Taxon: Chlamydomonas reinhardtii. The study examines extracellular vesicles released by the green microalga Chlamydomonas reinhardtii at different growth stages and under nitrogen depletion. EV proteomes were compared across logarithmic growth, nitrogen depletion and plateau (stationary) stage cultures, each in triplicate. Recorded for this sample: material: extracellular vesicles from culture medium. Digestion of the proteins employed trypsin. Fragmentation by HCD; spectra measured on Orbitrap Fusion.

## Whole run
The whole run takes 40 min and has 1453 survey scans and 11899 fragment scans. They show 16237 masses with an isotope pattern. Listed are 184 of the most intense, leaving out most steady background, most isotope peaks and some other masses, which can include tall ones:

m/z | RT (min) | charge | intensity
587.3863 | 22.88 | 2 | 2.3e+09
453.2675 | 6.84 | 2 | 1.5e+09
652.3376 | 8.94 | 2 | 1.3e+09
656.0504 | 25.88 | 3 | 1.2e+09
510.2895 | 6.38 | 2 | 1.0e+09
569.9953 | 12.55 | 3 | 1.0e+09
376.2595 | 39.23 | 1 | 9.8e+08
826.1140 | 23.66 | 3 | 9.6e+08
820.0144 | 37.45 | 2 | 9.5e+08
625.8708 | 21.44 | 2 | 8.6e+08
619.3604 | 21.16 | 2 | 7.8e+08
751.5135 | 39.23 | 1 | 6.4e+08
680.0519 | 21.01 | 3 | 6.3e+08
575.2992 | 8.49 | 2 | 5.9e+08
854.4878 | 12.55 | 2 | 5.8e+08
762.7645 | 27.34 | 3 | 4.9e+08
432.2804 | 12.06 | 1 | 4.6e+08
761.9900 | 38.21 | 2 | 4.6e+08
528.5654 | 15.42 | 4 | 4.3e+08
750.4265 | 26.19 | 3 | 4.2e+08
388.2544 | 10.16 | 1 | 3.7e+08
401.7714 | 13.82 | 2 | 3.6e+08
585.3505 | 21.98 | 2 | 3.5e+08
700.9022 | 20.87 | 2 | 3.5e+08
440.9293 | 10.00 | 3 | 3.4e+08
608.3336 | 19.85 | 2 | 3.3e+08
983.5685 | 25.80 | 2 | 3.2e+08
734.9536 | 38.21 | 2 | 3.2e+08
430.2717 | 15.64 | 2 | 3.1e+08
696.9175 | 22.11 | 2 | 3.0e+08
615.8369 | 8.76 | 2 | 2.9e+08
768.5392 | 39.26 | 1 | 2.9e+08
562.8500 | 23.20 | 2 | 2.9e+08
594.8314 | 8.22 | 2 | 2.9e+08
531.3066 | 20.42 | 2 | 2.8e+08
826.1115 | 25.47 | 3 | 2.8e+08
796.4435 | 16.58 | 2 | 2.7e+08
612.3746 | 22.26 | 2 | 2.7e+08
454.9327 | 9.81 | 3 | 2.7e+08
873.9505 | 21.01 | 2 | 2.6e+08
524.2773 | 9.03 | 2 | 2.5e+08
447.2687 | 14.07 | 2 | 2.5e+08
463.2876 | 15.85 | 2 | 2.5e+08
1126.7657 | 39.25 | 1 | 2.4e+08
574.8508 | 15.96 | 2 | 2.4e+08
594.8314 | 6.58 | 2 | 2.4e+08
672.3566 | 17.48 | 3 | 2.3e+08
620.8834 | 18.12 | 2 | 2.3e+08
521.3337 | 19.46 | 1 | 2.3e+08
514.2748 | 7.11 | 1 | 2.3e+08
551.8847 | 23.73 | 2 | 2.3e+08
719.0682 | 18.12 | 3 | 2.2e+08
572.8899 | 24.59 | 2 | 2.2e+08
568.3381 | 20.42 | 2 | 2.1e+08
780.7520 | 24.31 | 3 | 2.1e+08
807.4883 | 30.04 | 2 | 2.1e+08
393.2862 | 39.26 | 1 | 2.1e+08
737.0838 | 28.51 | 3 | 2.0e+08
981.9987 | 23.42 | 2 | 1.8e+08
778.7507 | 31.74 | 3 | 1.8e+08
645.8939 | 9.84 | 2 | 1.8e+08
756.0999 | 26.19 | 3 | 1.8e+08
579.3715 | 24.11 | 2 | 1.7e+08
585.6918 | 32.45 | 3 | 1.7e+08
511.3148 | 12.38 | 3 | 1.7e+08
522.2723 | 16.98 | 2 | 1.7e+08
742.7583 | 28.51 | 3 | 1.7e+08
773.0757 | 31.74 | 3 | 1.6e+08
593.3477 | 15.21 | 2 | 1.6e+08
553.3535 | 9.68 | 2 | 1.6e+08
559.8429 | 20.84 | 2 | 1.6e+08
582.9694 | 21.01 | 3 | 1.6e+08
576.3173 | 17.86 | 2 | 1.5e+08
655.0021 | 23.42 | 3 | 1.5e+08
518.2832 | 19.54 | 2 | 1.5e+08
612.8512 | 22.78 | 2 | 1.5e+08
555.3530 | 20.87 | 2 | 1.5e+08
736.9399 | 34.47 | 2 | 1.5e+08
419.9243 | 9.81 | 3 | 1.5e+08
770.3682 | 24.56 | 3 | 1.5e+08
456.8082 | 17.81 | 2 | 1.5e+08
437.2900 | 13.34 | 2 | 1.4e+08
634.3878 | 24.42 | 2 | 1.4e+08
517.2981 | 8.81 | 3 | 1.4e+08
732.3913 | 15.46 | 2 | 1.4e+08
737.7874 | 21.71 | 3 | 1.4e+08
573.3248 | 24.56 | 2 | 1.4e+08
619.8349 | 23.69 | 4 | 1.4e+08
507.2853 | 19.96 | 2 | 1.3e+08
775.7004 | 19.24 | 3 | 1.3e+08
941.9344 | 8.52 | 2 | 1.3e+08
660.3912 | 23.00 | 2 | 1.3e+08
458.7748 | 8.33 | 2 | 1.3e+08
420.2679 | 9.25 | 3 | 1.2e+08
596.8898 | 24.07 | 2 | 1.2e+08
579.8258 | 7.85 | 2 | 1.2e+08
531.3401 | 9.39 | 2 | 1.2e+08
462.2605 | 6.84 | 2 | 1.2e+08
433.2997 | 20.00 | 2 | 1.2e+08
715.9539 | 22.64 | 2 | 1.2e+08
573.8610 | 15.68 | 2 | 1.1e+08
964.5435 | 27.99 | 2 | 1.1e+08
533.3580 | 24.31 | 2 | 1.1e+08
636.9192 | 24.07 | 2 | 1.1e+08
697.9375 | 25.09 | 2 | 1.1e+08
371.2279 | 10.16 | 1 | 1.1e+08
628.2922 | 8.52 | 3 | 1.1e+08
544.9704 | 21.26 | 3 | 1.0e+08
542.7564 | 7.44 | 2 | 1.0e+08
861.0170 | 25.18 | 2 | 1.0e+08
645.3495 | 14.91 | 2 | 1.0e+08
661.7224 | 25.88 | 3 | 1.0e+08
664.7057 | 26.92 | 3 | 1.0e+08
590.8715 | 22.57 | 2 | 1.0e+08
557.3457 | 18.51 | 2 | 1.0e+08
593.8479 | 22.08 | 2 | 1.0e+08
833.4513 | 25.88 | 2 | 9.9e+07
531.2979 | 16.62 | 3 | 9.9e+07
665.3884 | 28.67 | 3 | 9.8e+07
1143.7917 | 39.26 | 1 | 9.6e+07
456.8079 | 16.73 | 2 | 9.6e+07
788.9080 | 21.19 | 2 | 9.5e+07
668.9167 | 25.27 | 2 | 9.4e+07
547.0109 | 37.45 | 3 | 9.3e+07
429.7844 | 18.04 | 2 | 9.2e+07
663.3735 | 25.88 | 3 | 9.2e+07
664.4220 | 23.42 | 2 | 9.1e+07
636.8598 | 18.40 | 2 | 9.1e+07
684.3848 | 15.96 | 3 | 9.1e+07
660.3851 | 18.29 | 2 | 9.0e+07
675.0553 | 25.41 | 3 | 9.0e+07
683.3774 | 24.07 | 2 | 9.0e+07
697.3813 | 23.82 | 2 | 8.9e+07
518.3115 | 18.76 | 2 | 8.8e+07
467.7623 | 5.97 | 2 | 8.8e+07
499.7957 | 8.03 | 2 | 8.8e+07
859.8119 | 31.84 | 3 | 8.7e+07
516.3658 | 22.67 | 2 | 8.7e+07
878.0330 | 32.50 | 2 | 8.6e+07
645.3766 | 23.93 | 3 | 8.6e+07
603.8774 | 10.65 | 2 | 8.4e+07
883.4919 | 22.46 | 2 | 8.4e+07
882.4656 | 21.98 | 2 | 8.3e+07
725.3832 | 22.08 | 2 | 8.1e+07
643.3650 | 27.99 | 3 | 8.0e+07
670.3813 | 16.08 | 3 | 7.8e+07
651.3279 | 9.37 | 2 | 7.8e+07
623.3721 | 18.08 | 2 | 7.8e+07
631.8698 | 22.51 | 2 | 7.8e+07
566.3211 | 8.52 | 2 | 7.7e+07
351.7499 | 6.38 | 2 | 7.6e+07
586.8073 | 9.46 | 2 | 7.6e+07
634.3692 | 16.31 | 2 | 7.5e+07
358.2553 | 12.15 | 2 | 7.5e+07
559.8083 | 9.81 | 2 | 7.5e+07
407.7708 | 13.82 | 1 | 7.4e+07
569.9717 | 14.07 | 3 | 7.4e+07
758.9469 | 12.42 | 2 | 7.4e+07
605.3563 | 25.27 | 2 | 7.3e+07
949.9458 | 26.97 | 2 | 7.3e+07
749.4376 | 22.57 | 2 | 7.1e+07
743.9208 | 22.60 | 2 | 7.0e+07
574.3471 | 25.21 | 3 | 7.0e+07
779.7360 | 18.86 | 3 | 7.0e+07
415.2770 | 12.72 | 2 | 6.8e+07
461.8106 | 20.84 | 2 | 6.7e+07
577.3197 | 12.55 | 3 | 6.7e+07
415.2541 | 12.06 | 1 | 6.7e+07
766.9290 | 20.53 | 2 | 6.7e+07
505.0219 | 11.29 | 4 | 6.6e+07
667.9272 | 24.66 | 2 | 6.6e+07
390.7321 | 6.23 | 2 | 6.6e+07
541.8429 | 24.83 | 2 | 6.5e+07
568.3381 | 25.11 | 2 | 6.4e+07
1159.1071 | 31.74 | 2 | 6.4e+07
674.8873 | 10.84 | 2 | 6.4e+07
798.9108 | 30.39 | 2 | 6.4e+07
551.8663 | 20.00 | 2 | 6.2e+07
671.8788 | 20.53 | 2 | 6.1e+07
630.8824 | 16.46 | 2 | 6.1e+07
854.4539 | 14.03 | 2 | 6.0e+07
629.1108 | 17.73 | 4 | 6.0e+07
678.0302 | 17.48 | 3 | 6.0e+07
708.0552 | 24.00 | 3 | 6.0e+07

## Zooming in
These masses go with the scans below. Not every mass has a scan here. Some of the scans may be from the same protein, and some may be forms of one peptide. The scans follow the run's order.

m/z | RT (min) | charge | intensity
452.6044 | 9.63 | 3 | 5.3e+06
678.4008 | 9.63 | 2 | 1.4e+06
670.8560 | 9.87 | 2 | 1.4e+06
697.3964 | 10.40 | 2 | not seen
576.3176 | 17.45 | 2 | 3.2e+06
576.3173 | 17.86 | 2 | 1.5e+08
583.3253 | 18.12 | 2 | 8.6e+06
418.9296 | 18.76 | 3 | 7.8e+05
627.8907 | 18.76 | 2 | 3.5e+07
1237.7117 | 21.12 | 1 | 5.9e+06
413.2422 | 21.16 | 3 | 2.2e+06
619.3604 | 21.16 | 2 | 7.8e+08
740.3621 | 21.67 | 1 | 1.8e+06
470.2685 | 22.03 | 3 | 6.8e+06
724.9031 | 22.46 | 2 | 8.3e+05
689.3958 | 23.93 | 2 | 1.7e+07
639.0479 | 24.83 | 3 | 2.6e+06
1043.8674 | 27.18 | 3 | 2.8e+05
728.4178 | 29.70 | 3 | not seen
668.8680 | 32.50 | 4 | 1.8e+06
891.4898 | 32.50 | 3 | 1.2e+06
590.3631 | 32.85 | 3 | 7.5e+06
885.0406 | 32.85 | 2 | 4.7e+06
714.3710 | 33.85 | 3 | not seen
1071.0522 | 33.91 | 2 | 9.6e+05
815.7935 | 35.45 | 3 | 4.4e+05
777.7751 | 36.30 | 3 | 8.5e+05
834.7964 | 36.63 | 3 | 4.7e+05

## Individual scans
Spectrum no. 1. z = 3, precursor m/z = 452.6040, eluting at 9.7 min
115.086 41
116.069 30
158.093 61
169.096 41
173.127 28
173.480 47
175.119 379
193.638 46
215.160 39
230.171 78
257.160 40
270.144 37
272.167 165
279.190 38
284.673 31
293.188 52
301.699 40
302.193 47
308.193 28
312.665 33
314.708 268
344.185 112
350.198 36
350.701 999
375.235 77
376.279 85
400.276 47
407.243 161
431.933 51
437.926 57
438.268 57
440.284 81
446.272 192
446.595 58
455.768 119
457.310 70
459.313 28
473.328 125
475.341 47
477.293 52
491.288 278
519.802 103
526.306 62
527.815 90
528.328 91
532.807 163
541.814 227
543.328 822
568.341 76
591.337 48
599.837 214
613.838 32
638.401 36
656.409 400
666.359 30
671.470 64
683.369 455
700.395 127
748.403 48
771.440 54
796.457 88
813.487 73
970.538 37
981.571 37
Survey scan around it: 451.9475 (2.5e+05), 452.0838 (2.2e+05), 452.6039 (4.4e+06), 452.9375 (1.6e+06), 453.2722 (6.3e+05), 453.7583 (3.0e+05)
Best candidate: (+229.16)-RAQDLPATVR
Confidence: high
Other contenders: none in contention
Source protein: Uncharacterized protein (CHLRE_06g307750v5, A8IMR9)
Interpreted peaks: 158.093 y1-NH3 | 169.096 internal PA | 175.119 y1 | 193.638 b1^2+ | 230.171 cleaved tag | 257.160 y2-NH3 | 270.144 internal PAT | 272.167 y5^2+ | 284.673 b3-NH3^2+ | 293.188 b3^2+ | 350.701 b4^2+ | 375.235 y3 | 407.243 b5^2+ | 440.284 b2-NH3 | 446.272 y4 | 446.595 precursor-H2O^3+ | 455.768 b6^2+ | 457.310 b2 | 491.288 b7^2+ | 526.306 y5-NH3 | 532.807 b8-H2O^2+ | 541.814 b8^2+ | 543.328 y5 | 568.341 b3-NH3 | 638.401 y6-H2O | 656.409 y6 | 683.369 b4-NH3 | 700.395 b4 | 771.440 y7 | 796.457 b5-NH3 | 813.487 b5 | 970.538 y9 | 981.571 b7

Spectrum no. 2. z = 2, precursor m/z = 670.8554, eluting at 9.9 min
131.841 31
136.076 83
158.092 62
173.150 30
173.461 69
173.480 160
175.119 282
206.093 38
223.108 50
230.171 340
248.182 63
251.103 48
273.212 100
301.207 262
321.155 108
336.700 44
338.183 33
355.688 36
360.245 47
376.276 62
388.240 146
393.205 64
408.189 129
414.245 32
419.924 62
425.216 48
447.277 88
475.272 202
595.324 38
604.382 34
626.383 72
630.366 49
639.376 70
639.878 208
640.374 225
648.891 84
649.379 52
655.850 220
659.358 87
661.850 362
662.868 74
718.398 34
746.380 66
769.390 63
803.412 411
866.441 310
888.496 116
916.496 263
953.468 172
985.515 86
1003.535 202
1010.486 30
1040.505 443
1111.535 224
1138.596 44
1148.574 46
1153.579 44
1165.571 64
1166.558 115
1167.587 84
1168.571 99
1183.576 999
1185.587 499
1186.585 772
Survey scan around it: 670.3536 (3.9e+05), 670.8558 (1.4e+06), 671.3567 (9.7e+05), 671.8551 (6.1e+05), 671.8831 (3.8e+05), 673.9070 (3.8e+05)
Best candidate: (+229.16)-ASSPSSGISYR
Confidence: high
Other contenders: none in contention
Source protein: EGF-like domain-containing protein (CHLRE_08g379800v5, A0A2K3DHY6)
Interpreted peaks: 136.076 Y immonium | 158.092 y1-NH3 | 175.119 y1 | 223.108 internal SY-CO | 230.171 cleaved tag | 251.103 internal SY | 273.212 a1 | 301.207 b1 | 321.155 y2-NH3 | 338.183 y2 | 360.245 a2 | 388.240 b2 | 408.189 y3-NH3 | 425.216 y3 | 447.277 a3 | 475.272 b3 | 595.324 y5 | 659.358 b5 | 661.850 precursor-H2O^2+ | 718.398 a6 | 746.380 b6 | 769.390 y7 | 803.412 b7 | 866.441 y8 | 888.496 a8 | 916.496 b8 | 953.468 y9 | 985.515 b9-H2O | 1003.535 b9 | 1040.505 y10 | 1148.574 b10-H2O

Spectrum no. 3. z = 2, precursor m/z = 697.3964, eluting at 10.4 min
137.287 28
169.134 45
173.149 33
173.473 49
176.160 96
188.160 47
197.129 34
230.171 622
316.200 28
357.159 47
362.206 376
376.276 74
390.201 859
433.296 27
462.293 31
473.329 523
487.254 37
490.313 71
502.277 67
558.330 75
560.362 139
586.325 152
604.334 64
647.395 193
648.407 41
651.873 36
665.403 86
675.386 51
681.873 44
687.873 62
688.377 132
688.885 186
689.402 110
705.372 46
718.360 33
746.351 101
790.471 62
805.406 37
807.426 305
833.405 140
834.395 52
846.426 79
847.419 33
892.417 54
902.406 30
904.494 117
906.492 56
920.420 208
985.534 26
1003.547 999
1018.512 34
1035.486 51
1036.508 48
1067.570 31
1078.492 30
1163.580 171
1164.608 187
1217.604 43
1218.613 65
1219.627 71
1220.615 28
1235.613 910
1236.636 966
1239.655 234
Best candidate: (+229.16)-PYNTQAGGK(+229.16)
Confidence: fairly high
Other contenders: none in contention
Source protein: FAS1 domain-containing protein (CHLRE_09g394200v5, A0A2K3DDA0)
Interpreted peaks: 230.171 cleaved tag | 376.276 y1 | 433.296 y2 | 462.293 a2 | 490.313 y3 | 586.325 b3-H2O | 604.334 b3 | 688.377 precursor-H2O^2+ | 688.885 precursor-NH3^2+ | 689.402 y5 | 705.372 b4 | 790.471 y6 | 904.494 y7 | 1018.512 b8 | 1067.570 y8

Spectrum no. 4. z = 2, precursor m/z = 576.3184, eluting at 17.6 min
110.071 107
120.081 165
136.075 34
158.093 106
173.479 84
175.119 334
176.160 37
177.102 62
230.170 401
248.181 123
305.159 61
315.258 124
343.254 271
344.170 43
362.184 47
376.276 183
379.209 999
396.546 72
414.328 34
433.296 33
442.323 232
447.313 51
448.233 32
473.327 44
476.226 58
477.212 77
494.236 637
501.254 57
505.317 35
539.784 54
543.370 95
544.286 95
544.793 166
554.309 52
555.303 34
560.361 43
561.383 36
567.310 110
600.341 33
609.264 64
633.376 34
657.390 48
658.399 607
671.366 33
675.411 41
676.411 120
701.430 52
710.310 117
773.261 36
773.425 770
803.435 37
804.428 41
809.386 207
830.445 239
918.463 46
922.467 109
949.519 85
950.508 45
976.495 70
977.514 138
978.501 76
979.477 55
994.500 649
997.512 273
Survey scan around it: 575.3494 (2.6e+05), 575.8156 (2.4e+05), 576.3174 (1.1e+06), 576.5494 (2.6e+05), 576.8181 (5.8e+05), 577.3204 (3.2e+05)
Best candidate: (+229.16)-LVTDDGFR
Confidence: high
Other contenders: none in contention
Source protein: FAS1 domain-containing protein (CHLRE_09g394200v5, A0A2K3DDA0)
Interpreted peaks: 120.081 F immonium | 158.093 y1-NH3 | 175.119 y1 | 230.170 cleaved tag | 305.159 y2-NH3 | 315.258 a1 | 343.254 b1 | 362.184 y3-NH3 | 379.209 y3 | 414.328 a2 | 442.323 b2 | 476.226 y4-H2O | 477.212 y4-NH3 | 494.236 y4 | 543.370 b3 | 567.310 precursor-H2O^2+ | 609.264 y5 | 658.399 b4 | 710.310 y6 | 773.425 b5 | 809.386 y7 | 830.445 b6 | 949.519 a7 | 977.514 b7

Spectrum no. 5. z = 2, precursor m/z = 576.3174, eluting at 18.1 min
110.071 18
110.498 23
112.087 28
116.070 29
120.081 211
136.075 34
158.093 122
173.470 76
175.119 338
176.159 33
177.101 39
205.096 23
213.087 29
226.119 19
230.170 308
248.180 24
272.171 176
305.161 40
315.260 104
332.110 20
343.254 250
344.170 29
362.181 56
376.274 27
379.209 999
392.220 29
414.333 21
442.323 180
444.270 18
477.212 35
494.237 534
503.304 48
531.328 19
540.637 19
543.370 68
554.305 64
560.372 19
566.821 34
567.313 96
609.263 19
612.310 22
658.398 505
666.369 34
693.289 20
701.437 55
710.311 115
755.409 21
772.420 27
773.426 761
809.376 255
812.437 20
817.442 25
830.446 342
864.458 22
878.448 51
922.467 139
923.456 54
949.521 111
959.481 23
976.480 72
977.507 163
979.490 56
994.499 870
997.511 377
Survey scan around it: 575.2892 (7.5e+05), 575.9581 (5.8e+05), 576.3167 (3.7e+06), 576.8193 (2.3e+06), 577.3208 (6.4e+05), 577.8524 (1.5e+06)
The same precursor as scan 4. Recurring here: scan 4's b6, b7, y1, y3, y4, y5, y6 and y7.
Best candidate: (+229.16)-LVTDDGFR
Confidence: high
Other contenders: none in contention
Source protein: FAS1 domain-containing protein (CHLRE_09g394200v5, A0A2K3DDA0)
Interpreted peaks: 112.087 R-NH3 immonium | 120.081 F immonium | 158.093 y1-NH3 | 175.119 y1 | 177.101 internal GF-CO | 205.096 internal GF | 230.170 cleaved tag | 305.161 y2-NH3 | 315.260 a1 | 332.110 internal TDD | 343.254 b1 | 362.181 y3-NH3 | 379.209 y3 | 442.323 b2 | 477.212 y4-NH3 | 494.237 y4 | 543.370 b3 | 567.313 precursor-H2O^2+ | 609.263 y5 | 658.398 b4 | 693.289 y6-NH3 | 710.311 y6 | 755.409 b5-H2O | 773.426 b5 | 809.376 y7 | 812.437 b6-H2O | 830.446 b6 | 949.521 a7 | 977.507 b7

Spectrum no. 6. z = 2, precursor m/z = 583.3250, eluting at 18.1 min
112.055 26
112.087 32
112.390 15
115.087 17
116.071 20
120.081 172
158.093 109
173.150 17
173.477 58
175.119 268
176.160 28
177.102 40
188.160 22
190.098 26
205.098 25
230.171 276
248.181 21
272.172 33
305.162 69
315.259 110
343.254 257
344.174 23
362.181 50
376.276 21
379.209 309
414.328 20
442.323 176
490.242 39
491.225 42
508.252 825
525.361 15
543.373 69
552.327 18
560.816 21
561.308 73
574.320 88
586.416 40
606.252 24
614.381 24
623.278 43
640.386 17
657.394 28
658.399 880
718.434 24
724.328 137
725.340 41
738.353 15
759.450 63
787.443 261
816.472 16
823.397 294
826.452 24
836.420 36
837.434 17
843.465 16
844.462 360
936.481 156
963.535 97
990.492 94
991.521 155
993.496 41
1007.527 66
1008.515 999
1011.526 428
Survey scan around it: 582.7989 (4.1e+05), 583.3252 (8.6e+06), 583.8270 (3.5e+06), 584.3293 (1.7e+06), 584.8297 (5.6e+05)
Best candidate: (+229.16)-LVTDEGFR
Confidence: high
Other contenders: none in contention
Source protein: a variant or close relative of FAS1 domain-containing protein (CHLRE_09g394200v5, A0A2K3DDA0)
Interpreted peaks: 112.087 R-NH3 immonium | 120.081 F immonium | 158.093 y1-NH3 | 175.119 y1 | 177.102 internal GF-CO | 205.098 internal GF | 230.171 cleaved tag | 305.162 y2-NH3 | 315.259 a1 | 343.254 b1 | 362.181 y3-NH3 | 379.209 y3 | 414.328 a2 | 442.323 b2 | 490.242 y4-H2O | 491.225 y4-NH3 | 508.252 y4 | 525.361 b3-H2O | 543.373 b3 | 574.320 precursor-H2O^2+ | 606.252 y5-NH3 | 623.278 y5 | 640.386 b4-H2O | 658.399 b4 | 724.328 y6 | 759.450 a5 | 787.443 b5 | 816.472 a6 | 823.397 y7 | 826.452 b6-H2O | 844.462 b6

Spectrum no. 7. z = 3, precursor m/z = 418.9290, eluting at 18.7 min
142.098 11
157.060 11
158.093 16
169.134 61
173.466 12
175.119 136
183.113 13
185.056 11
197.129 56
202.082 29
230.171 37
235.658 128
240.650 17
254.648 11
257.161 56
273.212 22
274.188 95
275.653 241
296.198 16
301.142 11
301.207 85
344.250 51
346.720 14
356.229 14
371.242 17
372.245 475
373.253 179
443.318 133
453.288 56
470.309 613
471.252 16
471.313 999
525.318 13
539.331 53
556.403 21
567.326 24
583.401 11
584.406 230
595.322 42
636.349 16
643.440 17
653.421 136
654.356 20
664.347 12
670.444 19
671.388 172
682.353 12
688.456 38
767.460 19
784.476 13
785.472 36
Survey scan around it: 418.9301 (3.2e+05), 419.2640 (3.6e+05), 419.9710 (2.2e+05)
Best candidate: (+229.16)-AAVLSNPVVR
Confidence: high
Other contenders: none in contention
Source protein: G8 domain-containing protein (CHLRE_06g279700v5, A0A2K3DPJ3)
Interpreted peaks: 158.093 y1-NH3 | 169.134 internal PV-CO | 175.119 y1 | 197.129 internal PV | 202.082 internal SN | 230.171 cleaved tag | 235.658 y4^2+ | 257.161 y2-NH3 | 273.212 a1 | 274.188 y2 | 296.198 internal PVV | 301.207 b1 | 344.250 a2 | 356.229 y3-NH3 | 372.245 b2 | 373.253 y3 | 443.318 a3 | 470.309 y4 | 471.313 b3 | 567.326 y5-NH3 | 653.421 b5-H2O | 654.356 y6-NH3 | 671.388 y6 | 767.460 b6-H2O | 784.476 y7 | 785.472 b6

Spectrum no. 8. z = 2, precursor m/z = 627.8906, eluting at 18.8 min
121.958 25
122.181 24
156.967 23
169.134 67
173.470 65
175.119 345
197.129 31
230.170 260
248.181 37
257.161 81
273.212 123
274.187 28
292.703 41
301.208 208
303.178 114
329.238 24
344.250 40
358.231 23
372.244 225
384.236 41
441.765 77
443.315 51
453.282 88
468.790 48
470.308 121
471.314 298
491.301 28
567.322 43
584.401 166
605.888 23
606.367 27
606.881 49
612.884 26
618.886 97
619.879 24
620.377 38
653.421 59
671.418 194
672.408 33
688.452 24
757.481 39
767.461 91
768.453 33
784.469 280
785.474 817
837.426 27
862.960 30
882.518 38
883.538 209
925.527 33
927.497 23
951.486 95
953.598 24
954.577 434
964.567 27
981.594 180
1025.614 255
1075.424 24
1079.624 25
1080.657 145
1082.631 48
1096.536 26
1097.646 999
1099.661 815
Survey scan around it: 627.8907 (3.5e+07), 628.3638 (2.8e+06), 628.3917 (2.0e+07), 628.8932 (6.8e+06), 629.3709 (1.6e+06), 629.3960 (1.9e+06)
The same neutral mass as scan 7, at another charge and at about the same time. The peaks in common include scan 7's b1, b2, b3, b6, y1, y2, y4 and y7.
Best candidate: (+229.16)-AAVLSNPVVR
Confidence: high
Other contenders: none in contention
Source protein: G8 domain-containing protein (CHLRE_06g279700v5, A0A2K3DPJ3)
Interpreted peaks: 169.134 internal PV-CO | 175.119 y1 | 197.129 internal PV | 230.170 cleaved tag | 257.161 y2-NH3 | 273.212 a1 | 274.187 y2 | 301.208 b1 | 344.250 a2 | 372.244 b2 | 443.315 a3 | 453.282 y4-NH3 | 468.790 y9-H2O^2+ | 470.308 y4 | 471.314 b3 | 567.322 y5-NH3 | 584.401 b4 | 618.886 precursor-H2O^2+ | 653.421 b5-H2O | 757.481 a6 | 767.461 b6-H2O | 768.453 b6-NH3 | 784.469 y7 | 785.474 b6 | 882.518 b7 | 883.538 y8 | 953.598 a8 | 954.577 y9 | 964.567 b8-NH3 | 981.594 b8 | 1080.657 b9

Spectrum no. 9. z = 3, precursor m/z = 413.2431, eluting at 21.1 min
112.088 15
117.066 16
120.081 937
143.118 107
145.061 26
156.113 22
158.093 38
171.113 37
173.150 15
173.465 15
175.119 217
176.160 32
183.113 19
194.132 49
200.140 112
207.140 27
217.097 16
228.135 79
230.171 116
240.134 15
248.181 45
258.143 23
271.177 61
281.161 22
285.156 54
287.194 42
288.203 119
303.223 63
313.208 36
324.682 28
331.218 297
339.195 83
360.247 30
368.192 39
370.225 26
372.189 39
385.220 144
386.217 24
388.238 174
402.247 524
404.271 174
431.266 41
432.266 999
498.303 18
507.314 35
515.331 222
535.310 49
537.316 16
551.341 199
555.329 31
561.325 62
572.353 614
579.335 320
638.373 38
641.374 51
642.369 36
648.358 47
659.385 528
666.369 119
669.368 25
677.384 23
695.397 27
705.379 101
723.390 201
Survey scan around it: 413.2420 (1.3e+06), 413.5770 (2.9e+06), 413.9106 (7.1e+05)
Best candidate: (+229.16)-TTFSGLNIR
Confidence: high
Other contenders: none in contention
Source protein: FAS1 domain-containing protein (CHLRE_09g394200v5, A0A2K3DDA0)
Interpreted peaks: 112.088 R-NH3 immonium | 117.066 internal SG-CO | 120.081 F immonium | 143.118 internal GL-CO | 145.061 internal SG | 158.093 y1-NH3 | 171.113 internal GL | 175.119 y1 | 200.140 internal LN-CO | 228.135 internal LN | 230.171 cleaved tag | 271.177 y2-NH3 | 285.156 internal GLN | 288.203 y2 | 303.223 a1 | 331.218 b1 | 372.189 internal SGLN | 385.220 y3-NH3 | 402.247 y3 | 404.271 a2 | 432.266 b2 | 498.303 y4-NH3 | 515.331 y4 | 551.341 a3 | 555.329 y5-NH3 | 561.325 b3-H2O | 572.353 y5 | 579.335 b3 | 638.373 a4 | 641.374 y6-H2O | 648.358 b4-H2O | 659.385 y6 | 666.369 b4 | 695.397 a5 | 705.379 b5-H2O | 723.390 b5

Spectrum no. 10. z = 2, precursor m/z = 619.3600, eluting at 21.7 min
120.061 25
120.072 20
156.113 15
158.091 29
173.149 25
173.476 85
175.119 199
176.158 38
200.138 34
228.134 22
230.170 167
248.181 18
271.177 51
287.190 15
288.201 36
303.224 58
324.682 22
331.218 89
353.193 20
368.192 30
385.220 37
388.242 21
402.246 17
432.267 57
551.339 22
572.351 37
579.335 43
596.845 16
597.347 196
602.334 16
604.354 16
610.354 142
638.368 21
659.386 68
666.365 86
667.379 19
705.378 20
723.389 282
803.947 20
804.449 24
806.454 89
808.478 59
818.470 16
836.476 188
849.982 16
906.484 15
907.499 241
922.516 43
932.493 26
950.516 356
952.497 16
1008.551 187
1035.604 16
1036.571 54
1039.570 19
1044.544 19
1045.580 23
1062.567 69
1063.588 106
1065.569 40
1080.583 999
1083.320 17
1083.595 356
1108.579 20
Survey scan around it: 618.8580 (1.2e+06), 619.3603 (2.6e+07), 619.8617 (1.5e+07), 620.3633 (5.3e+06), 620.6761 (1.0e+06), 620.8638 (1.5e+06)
The same neutral mass as scan 9, in a different charge state. Shared peaks include scan 9's b3, b4, b5, y1, y2, y3, y5 and y6.
Best candidate: (+229.16)-TTFSGLNIR
Confidence: high
Other contenders: none in contention
Source protein: FAS1 domain-containing protein (CHLRE_09g394200v5, A0A2K3DDA0)
Interpreted peaks: 158.091 y1-NH3 | 175.119 y1 | 200.138 internal LN-CO | 228.134 internal LN | 230.170 cleaved tag | 271.177 y2-NH3 | 288.201 y2 | 303.224 a1 | 331.218 b1 | 385.220 y3-NH3 | 402.246 y3 | 432.267 b2 | 551.339 a3 | 572.351 y5 | 579.335 b3 | 610.354 precursor-H2O^2+ | 638.368 a4 | 659.386 y6 | 666.365 b4 | 705.378 b5-H2O | 723.389 b5 | 806.454 y7 | 808.478 a6 | 818.470 b6-H2O | 836.476 b6 | 907.499 y8 | 922.516 a7 | 950.516 b7 | 1035.604 a8 | 1045.580 b8-H2O | 1063.588 b8

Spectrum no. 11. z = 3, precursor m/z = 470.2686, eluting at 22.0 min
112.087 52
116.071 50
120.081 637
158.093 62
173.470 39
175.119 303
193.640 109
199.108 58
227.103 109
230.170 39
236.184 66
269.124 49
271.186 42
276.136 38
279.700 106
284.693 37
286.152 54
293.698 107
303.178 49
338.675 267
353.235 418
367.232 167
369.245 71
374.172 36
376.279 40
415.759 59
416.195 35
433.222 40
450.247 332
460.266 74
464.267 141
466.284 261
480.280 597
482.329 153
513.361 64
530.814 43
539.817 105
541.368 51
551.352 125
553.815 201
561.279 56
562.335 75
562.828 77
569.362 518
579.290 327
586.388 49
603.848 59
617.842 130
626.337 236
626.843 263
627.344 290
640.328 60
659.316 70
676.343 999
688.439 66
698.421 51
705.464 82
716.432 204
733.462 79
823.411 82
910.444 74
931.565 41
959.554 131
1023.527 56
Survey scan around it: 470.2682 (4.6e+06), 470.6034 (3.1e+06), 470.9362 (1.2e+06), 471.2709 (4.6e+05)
Best candidate: (+229.16)-RLSFPEFQR
Confidence: high
Other contenders: none in contention
Source protein: EF-hand domain-containing protein (CHLRE_03g200050v5, A8IXR0)
Interpreted peaks: 112.087 R-NH3 immonium | 120.081 F immonium | 158.093 y1-NH3 | 175.119 y1 | 193.640 b1^2+ | 199.108 internal PE-CO | 227.103 internal PE | 230.170 cleaved tag | 276.136 internal FQ | 284.693 b3-H2O^2+ | 286.152 y2-NH3 | 293.698 b3^2+ | 303.178 y2 | 338.675 y5^2+ | 367.232 b4^2+ | 374.172 internal FPE | 415.759 b5^2+ | 433.222 y3-NH3 | 450.247 y3 | 464.267 precursor-H2O^3+ | 480.280 b6^2+ | 482.329 b2-NH3 | 553.815 b7^2+ | 561.279 y4-H2O | 569.362 b3-NH3 | 579.290 y4 | 586.388 b3 | 617.842 b8^2+ | 659.316 y5-NH3 | 676.343 y5 | 705.464 a4 | 716.432 b4-NH3 | 733.462 b4 | 823.411 y6 | 910.444 y7 | 931.565 a6 | 959.554 b6 | 1023.527 y8

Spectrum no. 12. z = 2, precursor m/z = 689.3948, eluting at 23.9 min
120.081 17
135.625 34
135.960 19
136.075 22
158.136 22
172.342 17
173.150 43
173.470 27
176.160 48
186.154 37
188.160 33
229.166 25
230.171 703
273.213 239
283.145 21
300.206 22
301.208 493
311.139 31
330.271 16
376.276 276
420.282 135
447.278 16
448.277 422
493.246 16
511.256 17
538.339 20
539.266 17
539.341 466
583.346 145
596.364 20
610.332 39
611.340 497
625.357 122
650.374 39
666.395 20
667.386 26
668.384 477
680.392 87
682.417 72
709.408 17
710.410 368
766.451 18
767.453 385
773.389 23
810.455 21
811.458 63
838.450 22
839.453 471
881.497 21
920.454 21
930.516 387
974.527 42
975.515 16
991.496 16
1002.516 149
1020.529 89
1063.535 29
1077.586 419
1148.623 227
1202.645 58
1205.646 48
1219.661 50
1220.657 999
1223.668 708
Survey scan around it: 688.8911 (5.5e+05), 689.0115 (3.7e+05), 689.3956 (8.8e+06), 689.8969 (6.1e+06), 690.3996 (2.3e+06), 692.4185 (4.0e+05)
Best candidate: (+229.16)-AFYVEYK(+229.16)
Confidence: high
Other contenders: none in contention
Source protein: Uncharacterized protein (CHLRE_06g307750v5, A8IMR9)
Interpreted peaks: 120.081 F immonium | 136.075 Y immonium | 230.171 cleaved tag | 273.213 a1 | 283.145 internal FY-CO | 301.208 b1 | 311.139 internal FY | 376.276 y1 | 420.282 a2 | 448.277 b2 | 539.341 y2 | 583.346 a3 | 611.340 b3 | 650.374 y3-H2O | 668.384 y3 | 680.392 precursor-H2O^2+ | 682.417 a4 | 710.410 b4 | 767.453 y4 | 811.458 a5 | 839.453 b5 | 930.516 y5 | 974.527 a6 | 1002.516 b6 | 1077.586 y6

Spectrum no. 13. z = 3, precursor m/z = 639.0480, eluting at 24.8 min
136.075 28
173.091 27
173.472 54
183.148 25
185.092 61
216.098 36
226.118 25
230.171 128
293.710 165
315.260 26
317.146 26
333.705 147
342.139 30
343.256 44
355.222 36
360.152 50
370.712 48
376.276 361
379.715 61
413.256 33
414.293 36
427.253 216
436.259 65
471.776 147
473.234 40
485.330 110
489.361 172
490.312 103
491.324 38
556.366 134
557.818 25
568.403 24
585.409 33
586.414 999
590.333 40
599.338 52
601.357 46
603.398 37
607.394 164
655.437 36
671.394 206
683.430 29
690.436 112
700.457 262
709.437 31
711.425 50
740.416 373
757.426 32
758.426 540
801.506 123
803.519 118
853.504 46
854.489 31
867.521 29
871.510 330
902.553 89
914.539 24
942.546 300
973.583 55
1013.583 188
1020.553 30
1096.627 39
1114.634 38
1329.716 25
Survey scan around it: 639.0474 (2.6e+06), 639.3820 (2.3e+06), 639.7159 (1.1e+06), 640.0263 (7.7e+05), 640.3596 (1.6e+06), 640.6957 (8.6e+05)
Best candidate: (+229.16)-AAADLSLAALIGAN(+0.98)GK(+229.16)
Confidence: medium
Other contenders: none in contention
Source protein: EGF-like domain-containing protein (CHLRE_08g379800v5, A0A2K3DHY6), if the peptide is right
Interpreted peaks: 230.171 cleaved tag | 376.276 y1 | 671.394 b5 | 740.416 b6-H2O | 758.426 b6 | 853.504 b7-H2O | 871.510 b7 | 902.553 y7 | 942.546 b8 | 973.583 y8 | 1013.583 b9

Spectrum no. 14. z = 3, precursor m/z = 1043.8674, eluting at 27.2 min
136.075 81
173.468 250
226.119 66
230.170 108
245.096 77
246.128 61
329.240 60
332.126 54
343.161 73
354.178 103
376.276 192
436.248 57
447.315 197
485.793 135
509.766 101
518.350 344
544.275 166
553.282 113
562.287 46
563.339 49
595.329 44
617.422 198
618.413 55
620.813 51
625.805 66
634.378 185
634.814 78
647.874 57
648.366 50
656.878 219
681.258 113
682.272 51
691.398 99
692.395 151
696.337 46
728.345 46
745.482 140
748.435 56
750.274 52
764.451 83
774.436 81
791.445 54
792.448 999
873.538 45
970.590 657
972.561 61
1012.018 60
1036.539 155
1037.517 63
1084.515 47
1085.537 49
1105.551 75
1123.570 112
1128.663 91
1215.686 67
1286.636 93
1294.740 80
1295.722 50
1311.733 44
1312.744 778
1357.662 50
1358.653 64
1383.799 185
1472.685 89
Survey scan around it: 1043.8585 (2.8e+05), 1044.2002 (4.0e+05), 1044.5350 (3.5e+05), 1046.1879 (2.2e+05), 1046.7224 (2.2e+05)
Best candidate: (+229.16)-VSFAGTPM(+15.99)SYADC(+57.02)IAPSGTPQQVAAK(+229.16) selected as M+1
Confidence: fairly high
Other contenders: (+229.16)-VSFAGTP(+15.99)MSYADC(+57.02)IAPSGTPQQVAAK(+229.16) selected as M+1 (very low)
Source protein: a variant or close relative of FAS1 domain-containing protein (CHLRE_09g394200v5, A0A2K3DDA0)
Interpreted peaks, taking the likeliest candidate: 136.075 Y immonium | 226.119 internal PQ | 230.170 cleaved tag | 245.096 internal PM(+15.99) | 329.240 b1 | 332.126 internal PM(+15.99)S | 343.161 internal PSGT | 354.178 internal PQQ | 376.276 y1 | 447.315 y2 | 485.793 y7^2+ | 518.350 y3 | 563.339 b3 | 617.422 y4 | 634.378 b4 | 647.874 y11-H2O^2+ | 648.366 y11-NH3^2+ | 656.878 y11^2+ | 681.258 internal PM(+15.99)SYAD | 691.398 b5 | 692.395 y12^2+ | 745.482 y5 | 764.451 a6 | 774.436 b6-H2O | 792.448 b6 | 873.538 y6 | 970.590 y7 | 1036.539 b8 | 1037.517 precursor-H2O^3+ | 1105.551 b9-H2O | 1123.570 b9 | 1128.663 y9 | 1215.686 y10 | 1286.636 b10 | 1294.740 y11-H2O | 1295.722 y11-NH3 | 1312.744 y11 | 1357.662 b11 | 1383.799 y12 | 1472.685 b12

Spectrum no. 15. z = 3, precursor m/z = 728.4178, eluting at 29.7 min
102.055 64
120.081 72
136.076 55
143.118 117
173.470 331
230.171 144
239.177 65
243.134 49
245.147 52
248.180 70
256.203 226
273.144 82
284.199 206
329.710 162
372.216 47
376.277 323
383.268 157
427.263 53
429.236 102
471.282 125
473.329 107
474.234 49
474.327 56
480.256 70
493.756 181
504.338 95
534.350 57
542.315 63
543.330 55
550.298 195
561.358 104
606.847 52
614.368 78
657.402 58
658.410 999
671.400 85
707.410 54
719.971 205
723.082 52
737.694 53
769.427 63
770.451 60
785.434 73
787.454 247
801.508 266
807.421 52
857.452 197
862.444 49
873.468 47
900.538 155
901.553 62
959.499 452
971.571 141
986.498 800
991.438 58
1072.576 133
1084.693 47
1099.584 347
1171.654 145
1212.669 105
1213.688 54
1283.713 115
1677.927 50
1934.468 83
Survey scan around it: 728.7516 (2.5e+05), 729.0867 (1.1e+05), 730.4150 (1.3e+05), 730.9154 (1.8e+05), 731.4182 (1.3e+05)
Best candidate: (+229.16)-VVDAGGEELLAIEPGQK(+229.16)
Confidence: high
Other contenders: none in contention
Source protein: EGF-like domain-containing protein (CHLRE_08g379800v5, A0A2K3DHY6)
Interpreted peaks: 102.055 E immonium | 230.171 cleaved tag | 243.134 internal EL | 329.710 y4^2+ | 376.277 y1 | 504.338 y2 | 543.330 b3 | 561.358 y3 | 614.368 b4 | 658.410 y4 | 671.400 b5 | 785.434 y13^2+ | 787.454 y5 | 857.452 b7 | 900.538 y6 | 971.571 y7 | 986.498 b8 | 1099.584 b9 | 1212.669 b10 | 1283.713 b11

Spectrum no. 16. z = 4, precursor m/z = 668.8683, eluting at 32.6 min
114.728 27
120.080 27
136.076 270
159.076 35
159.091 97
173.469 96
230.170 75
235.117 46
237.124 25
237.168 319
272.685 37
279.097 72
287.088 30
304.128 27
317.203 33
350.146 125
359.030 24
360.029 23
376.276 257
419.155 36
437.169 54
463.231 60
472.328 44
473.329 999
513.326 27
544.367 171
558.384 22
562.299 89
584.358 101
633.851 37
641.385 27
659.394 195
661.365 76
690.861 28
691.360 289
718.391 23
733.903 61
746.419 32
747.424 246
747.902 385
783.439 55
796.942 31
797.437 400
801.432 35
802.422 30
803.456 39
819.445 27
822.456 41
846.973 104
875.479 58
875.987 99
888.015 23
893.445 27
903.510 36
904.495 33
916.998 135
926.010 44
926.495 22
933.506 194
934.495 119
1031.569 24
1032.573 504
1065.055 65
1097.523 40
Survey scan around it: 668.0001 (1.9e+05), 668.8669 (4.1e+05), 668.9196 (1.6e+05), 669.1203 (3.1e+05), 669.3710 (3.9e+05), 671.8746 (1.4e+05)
Best candidate: (+229.16)-SPVAYWVPHDIVVGTYDAPK(+229.16)
Confidence: high
Other contenders: none in contention
Source protein: a variant or close relative of FAS1 domain-containing protein (CHLRE_09g394200v5, A0A2K3DDA0)
Interpreted peaks: 136.076 Y immonium | 159.076 internal GT | 159.091 W immonium | 230.170 cleaved tag | 235.117 internal PH | 237.168 y2^2+ | 272.685 y3^2+ | 279.097 internal YD | 317.203 b1 | 350.146 internal PHD | 376.276 y1 | 437.169 internal GTYD | 463.231 internal PHDI | 473.329 y2 | 513.326 b3 | 544.367 y3 | 562.299 internal PHDIV | 584.358 b4 | 633.851 b9^2+ | 641.385 y4-H2O | 659.394 y4 | 661.365 internal PHDIVV | 691.360 b10^2+ | 747.424 b5 | 747.902 b11^2+ | 797.437 b12^2+ | 822.456 y5 | 846.973 b13^2+ | 875.479 b14^2+ | 875.987 b14^2+ isotope | 916.998 b15-H2O^2+ | 926.010 b15^2+ | 933.506 b6 | 1032.573 b7 | 1065.055 b17^2+

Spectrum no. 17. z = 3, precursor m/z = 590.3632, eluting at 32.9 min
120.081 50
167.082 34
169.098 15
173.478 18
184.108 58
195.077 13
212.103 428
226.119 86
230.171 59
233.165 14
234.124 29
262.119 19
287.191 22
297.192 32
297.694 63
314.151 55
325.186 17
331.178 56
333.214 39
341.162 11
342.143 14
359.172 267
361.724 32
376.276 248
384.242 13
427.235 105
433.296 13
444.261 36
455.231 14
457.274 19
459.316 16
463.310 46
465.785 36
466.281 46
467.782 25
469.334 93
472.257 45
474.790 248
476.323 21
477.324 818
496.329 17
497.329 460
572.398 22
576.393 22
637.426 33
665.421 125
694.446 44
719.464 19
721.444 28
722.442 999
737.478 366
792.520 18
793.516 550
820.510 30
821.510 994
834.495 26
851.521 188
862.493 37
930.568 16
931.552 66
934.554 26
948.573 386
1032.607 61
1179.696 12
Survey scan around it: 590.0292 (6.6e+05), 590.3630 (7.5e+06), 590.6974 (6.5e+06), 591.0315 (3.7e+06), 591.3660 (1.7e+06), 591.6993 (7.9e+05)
Best candidate: (+229.16)-GPIPAGVPNFLTK(+229.16)
Confidence: high
Other contenders: none in contention
Source protein: a variant or close relative of FAS1 domain-containing protein (CHLRE_09g394200v5, A0A2K3DDA0)
Interpreted peaks: 120.081 F immonium | 169.098 internal PA | 184.108 internal PN-CO | 212.103 internal PN | 226.119 internal PAG | 230.171 cleaved tag | 234.124 internal NF-CO | 262.119 internal NF | 287.191 b1 | 325.186 internal PAGV | 359.172 internal PNF | 376.276 y1 | 384.242 b2 | 459.316 y2-H2O | 465.785 y6-H2O^2+ | 466.281 y6-NH3^2+ | 469.334 a3 | 472.257 internal PNFL | 474.790 y6^2+ | 477.324 y2 | 497.329 b3 | 572.398 y3-H2O | 637.426 a5 | 665.421 b5 | 694.446 a6 | 719.464 y4-H2O | 722.442 b6 | 737.478 y4 | 793.516 a7 | 821.510 b7 | 834.495 y5-NH3 | 851.521 y5 | 930.568 y6-H2O | 931.552 y6-NH3 | 948.573 y6 | 1032.607 b9

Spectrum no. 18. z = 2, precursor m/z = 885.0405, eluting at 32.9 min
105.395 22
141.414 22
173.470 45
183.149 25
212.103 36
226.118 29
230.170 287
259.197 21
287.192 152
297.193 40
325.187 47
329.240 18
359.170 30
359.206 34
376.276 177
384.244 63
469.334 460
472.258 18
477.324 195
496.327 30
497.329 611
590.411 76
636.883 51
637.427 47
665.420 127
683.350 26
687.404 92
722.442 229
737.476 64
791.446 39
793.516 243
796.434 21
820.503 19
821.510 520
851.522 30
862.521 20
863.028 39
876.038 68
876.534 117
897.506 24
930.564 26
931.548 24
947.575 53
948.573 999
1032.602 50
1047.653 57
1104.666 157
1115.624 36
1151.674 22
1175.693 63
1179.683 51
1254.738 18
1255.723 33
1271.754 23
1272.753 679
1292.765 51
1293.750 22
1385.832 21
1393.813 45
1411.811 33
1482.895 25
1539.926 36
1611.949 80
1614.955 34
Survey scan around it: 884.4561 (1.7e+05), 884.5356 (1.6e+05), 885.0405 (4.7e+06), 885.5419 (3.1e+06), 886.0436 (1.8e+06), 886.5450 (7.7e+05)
The same neutral mass as scan 17, at another charge and at about the same time. Recurring here: scan 17's b6, b7, b9, y1, y2, y4, y5 and y6.
Best candidate: (+229.16)-GPIPAGVPNFLTK(+229.16)
Confidence: high
Other contenders: none in contention
Source protein: a variant or close relative of FAS1 domain-containing protein (CHLRE_09g394200v5, A0A2K3DDA0)
Interpreted peaks: 212.103 internal PN | 226.118 internal PAG | 230.170 cleaved tag | 259.197 a1 | 287.192 b1 | 325.187 internal PAGV | 359.170 internal PNF | 376.276 y1 | 384.244 b2 | 469.334 a3 | 472.258 internal PNFL | 477.324 y2 | 497.329 b3 | 590.411 y3 | 636.883 y10^2+ | 637.427 a5 | 665.420 b5 | 722.442 b6 | 737.476 y4 | 793.516 a7 | 821.510 b7 | 851.522 y5 | 876.038 precursor-H2O^2+ | 876.534 precursor-NH3^2+ | 930.564 y6-H2O | 931.548 y6-NH3 | 948.573 y6 | 1032.602 b9 | 1047.653 y7 | 1104.666 y8 | 1151.674 a10 | 1175.693 y9 | 1179.683 b10 | 1254.738 y10-H2O | 1255.723 y10-NH3 | 1272.753 y10 | 1292.765 b11 | 1385.832 y11 | 1393.813 b12 | 1482.895 y12

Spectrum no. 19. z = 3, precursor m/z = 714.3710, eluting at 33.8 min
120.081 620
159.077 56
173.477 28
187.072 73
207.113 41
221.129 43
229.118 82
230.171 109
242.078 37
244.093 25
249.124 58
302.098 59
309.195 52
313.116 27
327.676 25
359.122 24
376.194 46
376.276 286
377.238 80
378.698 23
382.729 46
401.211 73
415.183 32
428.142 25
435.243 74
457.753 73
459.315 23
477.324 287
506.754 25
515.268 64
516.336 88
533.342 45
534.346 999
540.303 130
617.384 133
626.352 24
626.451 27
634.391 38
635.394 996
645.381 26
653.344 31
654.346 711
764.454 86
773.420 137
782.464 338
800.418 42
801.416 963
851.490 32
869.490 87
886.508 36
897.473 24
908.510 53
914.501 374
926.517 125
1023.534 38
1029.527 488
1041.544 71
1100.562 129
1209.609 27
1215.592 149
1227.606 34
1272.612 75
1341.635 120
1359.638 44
Best candidate: (+229.16)-FYNFLDADGSFTGTK(+229.16)
Confidence: high
Other contenders: none in contention
Source protein: G8 domain-containing protein (CHLRE_06g279700v5, A0A2K3DPJ3)
Interpreted peaks: 120.081 F immonium | 159.077 internal TG | 187.072 internal DA | 221.129 internal FT-CO | 229.118 internal LD | 230.171 cleaved tag | 244.093 internal ADG | 249.124 internal FT | 302.098 internal DAD | 309.195 y4-H2O^2+ | 359.122 internal DADG | 376.276 y1 | 377.238 b1 | 382.729 y5-H2O^2+ | 415.183 internal LDAD | 459.315 y2-H2O | 477.324 y2 | 516.336 y3-H2O | 534.346 y3 | 540.303 b2 | 617.384 y4-H2O | 626.352 a3 | 635.394 y4 | 654.346 b3 | 764.454 y5-H2O | 773.420 a4 | 782.464 y5 | 801.416 b4 | 851.490 y6-H2O | 869.490 y6 | 886.508 a5 | 897.473 b5-NH3 | 908.510 y7-H2O | 914.501 b5 | 926.517 y7 | 1023.534 y8-H2O | 1029.527 b6 | 1041.544 y8 | 1100.562 b7 | 1215.592 b8 | 1227.606 y10 | 1272.612 b9 | 1341.635 b10-H2O | 1359.638 b10

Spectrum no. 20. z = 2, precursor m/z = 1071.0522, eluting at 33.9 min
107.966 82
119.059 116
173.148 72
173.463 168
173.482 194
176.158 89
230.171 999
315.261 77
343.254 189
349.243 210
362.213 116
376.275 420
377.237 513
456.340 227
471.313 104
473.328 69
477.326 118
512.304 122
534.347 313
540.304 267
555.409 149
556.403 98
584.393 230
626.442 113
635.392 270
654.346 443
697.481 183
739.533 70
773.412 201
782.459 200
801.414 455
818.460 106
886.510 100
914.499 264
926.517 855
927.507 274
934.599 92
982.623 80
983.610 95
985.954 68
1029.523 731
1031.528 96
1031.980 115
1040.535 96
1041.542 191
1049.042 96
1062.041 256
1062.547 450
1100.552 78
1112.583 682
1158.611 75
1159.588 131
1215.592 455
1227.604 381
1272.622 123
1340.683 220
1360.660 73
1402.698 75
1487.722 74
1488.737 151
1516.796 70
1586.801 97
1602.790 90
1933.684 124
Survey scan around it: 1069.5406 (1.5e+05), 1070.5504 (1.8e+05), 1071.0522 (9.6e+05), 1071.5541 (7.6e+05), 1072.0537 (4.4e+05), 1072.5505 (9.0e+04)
Same neutral mass as scan 19, at another charge and at about the same time. Shared peaks include scan 19's y1, y2, y3, y4, y5, y7, y8 and y10.
Best candidate: (+229.16)-FYNFLDADGSFTGTK(+229.16)
Confidence: high
Other contenders: none in contention
Source protein: G8 domain-containing protein (CHLRE_06g279700v5, A0A2K3DPJ3)
Interpreted peaks: 230.171 cleaved tag | 349.243 a1 | 376.275 y1 | 377.237 b1 | 477.326 y2 | 512.304 a2 | 534.347 y3 | 540.304 b2 | 635.392 y4 | 654.346 b3 | 782.459 y5 | 801.414 b4 | 914.499 b5 | 926.517 y7 | 1029.523 b6 | 1041.542 y8 | 1062.041 precursor-H2O^2+ | 1062.547 precursor-NH3^2+ | 1100.552 b7 | 1112.583 y9 | 1215.592 b8 | 1227.604 y10 | 1272.622 b9 | 1340.683 y11

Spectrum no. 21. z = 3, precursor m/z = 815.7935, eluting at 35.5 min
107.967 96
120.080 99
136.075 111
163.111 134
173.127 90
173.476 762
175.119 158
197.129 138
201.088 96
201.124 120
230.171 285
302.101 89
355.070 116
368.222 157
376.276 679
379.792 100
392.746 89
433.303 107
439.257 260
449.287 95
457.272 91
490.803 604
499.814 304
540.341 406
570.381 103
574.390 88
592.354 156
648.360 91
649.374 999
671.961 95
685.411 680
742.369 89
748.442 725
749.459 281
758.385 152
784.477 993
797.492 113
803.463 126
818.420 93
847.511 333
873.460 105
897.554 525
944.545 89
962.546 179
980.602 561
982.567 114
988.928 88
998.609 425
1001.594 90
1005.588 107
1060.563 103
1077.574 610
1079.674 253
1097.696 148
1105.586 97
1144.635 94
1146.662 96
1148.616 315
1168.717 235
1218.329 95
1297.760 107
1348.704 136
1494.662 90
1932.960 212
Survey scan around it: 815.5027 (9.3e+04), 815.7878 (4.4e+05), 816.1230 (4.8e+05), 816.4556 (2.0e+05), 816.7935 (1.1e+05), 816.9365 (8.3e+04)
Best candidate: (+229.16)-NLLDVITVAEADDVVGTDK(+229.16)
Confidence: fairly high
Other contenders: none in contention
Source protein: FAS1 domain-containing protein (CHLRE_09g394200v5, A0A2K3DDA0)
Interpreted peaks: 173.127 internal TV-CO | 201.088 internal AE | 201.124 internal TV | 230.171 cleaved tag | 302.101 internal ADD | 376.276 y1 | 570.381 b3 | 592.354 y3 | 649.374 y4 | 685.411 b4 | 748.442 y5 | 784.477 b5 | 847.511 y6 | 897.554 b6 | 962.546 y7 | 980.602 b7-H2O | 998.609 b7 | 1077.574 y8 | 1079.674 b8-H2O | 1097.696 b8 | 1148.616 y9 | 1168.717 b9 | 1297.760 b10 | 1348.704 y11

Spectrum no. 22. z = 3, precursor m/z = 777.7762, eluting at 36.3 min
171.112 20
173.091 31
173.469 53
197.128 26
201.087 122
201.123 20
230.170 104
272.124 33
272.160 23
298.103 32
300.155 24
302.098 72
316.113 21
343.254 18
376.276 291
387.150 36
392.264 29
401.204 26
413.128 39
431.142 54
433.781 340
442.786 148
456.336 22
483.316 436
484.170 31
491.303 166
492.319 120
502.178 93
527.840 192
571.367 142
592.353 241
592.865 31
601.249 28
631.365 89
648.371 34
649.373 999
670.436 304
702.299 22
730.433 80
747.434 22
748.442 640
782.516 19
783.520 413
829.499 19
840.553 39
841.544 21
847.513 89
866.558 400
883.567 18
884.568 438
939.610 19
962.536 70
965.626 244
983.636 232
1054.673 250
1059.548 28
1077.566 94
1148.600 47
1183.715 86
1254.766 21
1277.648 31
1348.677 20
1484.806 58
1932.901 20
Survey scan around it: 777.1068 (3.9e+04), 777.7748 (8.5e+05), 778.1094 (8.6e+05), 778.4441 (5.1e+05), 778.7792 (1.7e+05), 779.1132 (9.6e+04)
Relative to scan 21, the neutral mass is about 114.05 Da lighter. Recurring here: that scan's y3, y4, y5, y6, y7, y8, y9 and y11. Moved by the same mass: that scan's b3 to 456.336 (b2 here), b4 to 571.367 (b3 here), b5 to 670.436 (b4 here), b6 to 783.520 (b5 here), b7 to 884.568 (b6 here).
Best candidate: (+229.16)-LLDVITVAEADDVVGTDK(+229.16)
Confidence: high
Other contenders: none in contention
Source protein: FAS1 domain-containing protein (CHLRE_09g394200v5, A0A2K3DDA0)
Interpreted peaks: 171.112 internal VA | 173.091 internal AE-CO | 201.087 internal AE | 201.123 internal TV | 230.170 cleaved tag | 272.124 internal AEA | 272.160 internal TVA | 298.103 internal EAD-H2O | 300.155 internal VAE | 302.098 internal ADD | 316.113 internal EAD | 343.254 b1 | 376.276 y1 | 387.150 internal AEAD | 401.204 internal TVAE | 431.142 internal EADD | 456.336 b2 | 491.303 y2 | 571.367 b3 | 592.353 y3 | 631.365 y4-H2O | 649.373 y4 | 670.436 b4 | 730.433 y5-H2O | 748.442 y5 | 783.520 b5 | 829.499 y6-H2O | 847.513 y6 | 866.558 b6-H2O | 884.568 b6 | 962.536 y7 | 965.626 b7-H2O | 983.636 b7 | 1054.673 b8 | 1059.548 y8-H2O | 1077.566 y8 | 1148.600 y9 | 1183.715 b9 | 1277.648 y10 | 1348.677 y11 | 1484.806 b12

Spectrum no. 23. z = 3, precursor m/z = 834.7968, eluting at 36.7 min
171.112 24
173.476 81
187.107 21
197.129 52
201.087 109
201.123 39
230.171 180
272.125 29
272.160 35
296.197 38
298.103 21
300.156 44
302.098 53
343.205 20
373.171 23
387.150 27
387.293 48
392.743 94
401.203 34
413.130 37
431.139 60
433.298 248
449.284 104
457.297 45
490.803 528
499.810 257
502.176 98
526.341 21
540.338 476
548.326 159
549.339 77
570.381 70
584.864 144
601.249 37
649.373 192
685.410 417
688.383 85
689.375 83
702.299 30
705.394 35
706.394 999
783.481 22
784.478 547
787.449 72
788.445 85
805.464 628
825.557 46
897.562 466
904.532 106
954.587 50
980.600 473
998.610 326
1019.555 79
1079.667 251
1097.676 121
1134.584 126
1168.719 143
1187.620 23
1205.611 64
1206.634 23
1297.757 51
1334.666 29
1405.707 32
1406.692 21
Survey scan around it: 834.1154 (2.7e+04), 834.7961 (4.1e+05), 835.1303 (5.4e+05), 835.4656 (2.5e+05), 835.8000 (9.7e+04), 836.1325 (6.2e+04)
Compared with scan 21, this peptide measures about 57.01 Da heavier. Shared peaks include scan 21's b3, b4, b5, b6, b7, b8, b9 and b10. Shifted by that mass: that scan's y3 to 649.373, y4 to 706.394, y5 to 805.464, y6 to 904.532, y7 to 1019.555.
Best candidate: (+229.16)-NLLDVITVAEADDVVGTD(+57.02)K(+229.16)
Confidence: fairly high
Other contenders: none in contention
Source protein: FAS1 domain-containing protein (CHLRE_09g394200v5, A0A2K3DDA0)
Interpreted peaks: 171.112 internal VA | 201.087 internal AE | 201.123 internal TV | 230.171 cleaved tag | 272.125 internal AEA | 272.160 internal TVA | 300.156 internal VAE | 302.098 internal ADD | 387.150 internal AEAD | 401.203 internal TVAE | 431.139 internal EADD | 457.297 b2 | 548.326 y2 | 570.381 b3 | 649.373 y3 | 685.410 b4 | 688.383 y4-H2O | 689.375 y4-NH3 | 706.394 y4 | 784.478 b5 | 787.449 y5-H2O | 805.464 y5 | 897.562 b6 | 904.532 y6 | 980.600 b7-H2O | 998.610 b7 | 1019.555 y7 | 1079.667 b8-H2O | 1097.676 b8 | 1134.584 y8 | 1168.719 b9 | 1187.620 y9-H2O | 1297.757 b10 | 1334.666 y10 | 1405.707 y11

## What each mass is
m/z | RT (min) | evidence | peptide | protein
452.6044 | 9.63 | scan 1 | (+229.16)-RAQDLPATVR | Uncharacterized protein (A8IMR9)
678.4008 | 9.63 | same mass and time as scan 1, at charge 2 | (+229.16)-RAQDLPATVR | Uncharacterized protein (A8IMR9)
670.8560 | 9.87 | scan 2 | (+229.16)-ASSPSSGISYR | EGF-like domain-containing protein (A0A2K3DHY6)
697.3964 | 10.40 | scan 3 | (+229.16)-PYNTQAGGK(+229.16) | FAS1 domain-containing protein (A0A2K3DDA0)
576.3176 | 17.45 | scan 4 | (+229.16)-LVTDDGFR | FAS1 domain-containing protein (A0A2K3DDA0)
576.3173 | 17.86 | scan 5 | (+229.16)-LVTDDGFR | FAS1 domain-containing protein (A0A2K3DDA0)
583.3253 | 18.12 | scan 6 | (+229.16)-LVTDEGFR | a variant or close relative of FAS1 domain-containing protein (A0A2K3DDA0)
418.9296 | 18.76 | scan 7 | (+229.16)-AAVLSNPVVR | G8 domain-containing protein (A0A2K3DPJ3)
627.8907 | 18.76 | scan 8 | (+229.16)-AAVLSNPVVR | G8 domain-containing protein (A0A2K3DPJ3)
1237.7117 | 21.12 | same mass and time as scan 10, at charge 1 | (+229.16)-TTFSGLNIR | FAS1 domain-containing protein (A0A2K3DDA0)
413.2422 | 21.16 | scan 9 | (+229.16)-TTFSGLNIR | FAS1 domain-containing protein (A0A2K3DDA0)
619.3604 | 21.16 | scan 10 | (+229.16)-TTFSGLNIR | FAS1 domain-containing protein (A0A2K3DDA0)
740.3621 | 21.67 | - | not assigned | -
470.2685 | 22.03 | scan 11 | (+229.16)-RLSFPEFQR | EF-hand domain-containing protein (A8IXR0)
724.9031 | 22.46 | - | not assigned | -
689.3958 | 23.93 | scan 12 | (+229.16)-AFYVEYK(+229.16) | Uncharacterized protein (A8IMR9)
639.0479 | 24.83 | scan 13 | (+229.16)-AAADLSLAALIGAN(+0.98)GK(+229.16) (uncertain) | EGF-like domain-containing protein (A0A2K3DHY6), if the peptide is right
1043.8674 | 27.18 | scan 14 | (+229.16)-VSFAGTPM(+15.99)SYADC(+57.02)IAPSGTPQQVAAK(+229.16) selected as M+1 (site uncertain) | a variant or close relative of FAS1 domain-containing protein (A0A2K3DDA0)
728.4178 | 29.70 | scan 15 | (+229.16)-VVDAGGEELLAIEPGQK(+229.16) | EGF-like domain-containing protein (A0A2K3DHY6)
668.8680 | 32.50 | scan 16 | (+229.16)-SPVAYWVPHDIVVGTYDAPK(+229.16) | a variant or close relative of FAS1 domain-containing protein (A0A2K3DDA0)
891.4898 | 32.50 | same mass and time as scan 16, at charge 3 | (+229.16)-SPVAYWVPHDIVVGTYDAPK(+229.16) | a variant or close relative of FAS1 domain-containing protein (A0A2K3DDA0)
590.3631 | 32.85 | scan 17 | (+229.16)-GPIPAGVPNFLTK(+229.16) | a variant or close relative of FAS1 domain-containing protein (A0A2K3DDA0)
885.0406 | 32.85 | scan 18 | (+229.16)-GPIPAGVPNFLTK(+229.16) | a variant or close relative of FAS1 domain-containing protein (A0A2K3DDA0)
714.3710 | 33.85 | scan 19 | (+229.16)-FYNFLDADGSFTGTK(+229.16) | G8 domain-containing protein (A0A2K3DPJ3)
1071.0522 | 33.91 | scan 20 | (+229.16)-FYNFLDADGSFTGTK(+229.16) | G8 domain-containing protein (A0A2K3DPJ3)
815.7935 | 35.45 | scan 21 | (+229.16)-NLLDVITVAEADDVVGTDK(+229.16) | FAS1 domain-containing protein (A0A2K3DDA0)
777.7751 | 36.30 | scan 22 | (+229.16)-LLDVITVAEADDVVGTDK(+229.16) | FAS1 domain-containing protein (A0A2K3DDA0)
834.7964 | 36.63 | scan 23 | (+229.16)-NLLDVITVAEADDVVGTD(+57.02)K(+229.16) | FAS1 domain-containing protein (A0A2K3DDA0)

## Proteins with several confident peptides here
- Scans 1 and 12: 2 peptides of Uncharacterized protein (CHLRE_06g307750v5, A8IMR9). These scans cover residues 73-82 and 278-284 of its 323 residues.
- Scans 2 and 15: 2 peptides of EGF-like domain-containing protein (CHLRE_08g379800v5, A0A2K3DHY6). These scans cover residues 274-284 and 1325-1341 of its 2377 residues. Scan 13 may belong here too.
- Scans 3, 4, 5, 6, 9, 10, 14, 16, 17, 18, 21, 22 and 23: 9 peptides of FAS1 domain-containing protein (CHLRE_09g394200v5, A0A2K3DDA0) or of its close relatives.
- Scans 7, 8, 19 and 20: 2 peptides of G8 domain-containing protein (CHLRE_06g279700v5, A0A2K3DPJ3). These scans cover residues 565-574 and 580-594 of its 3831 residues.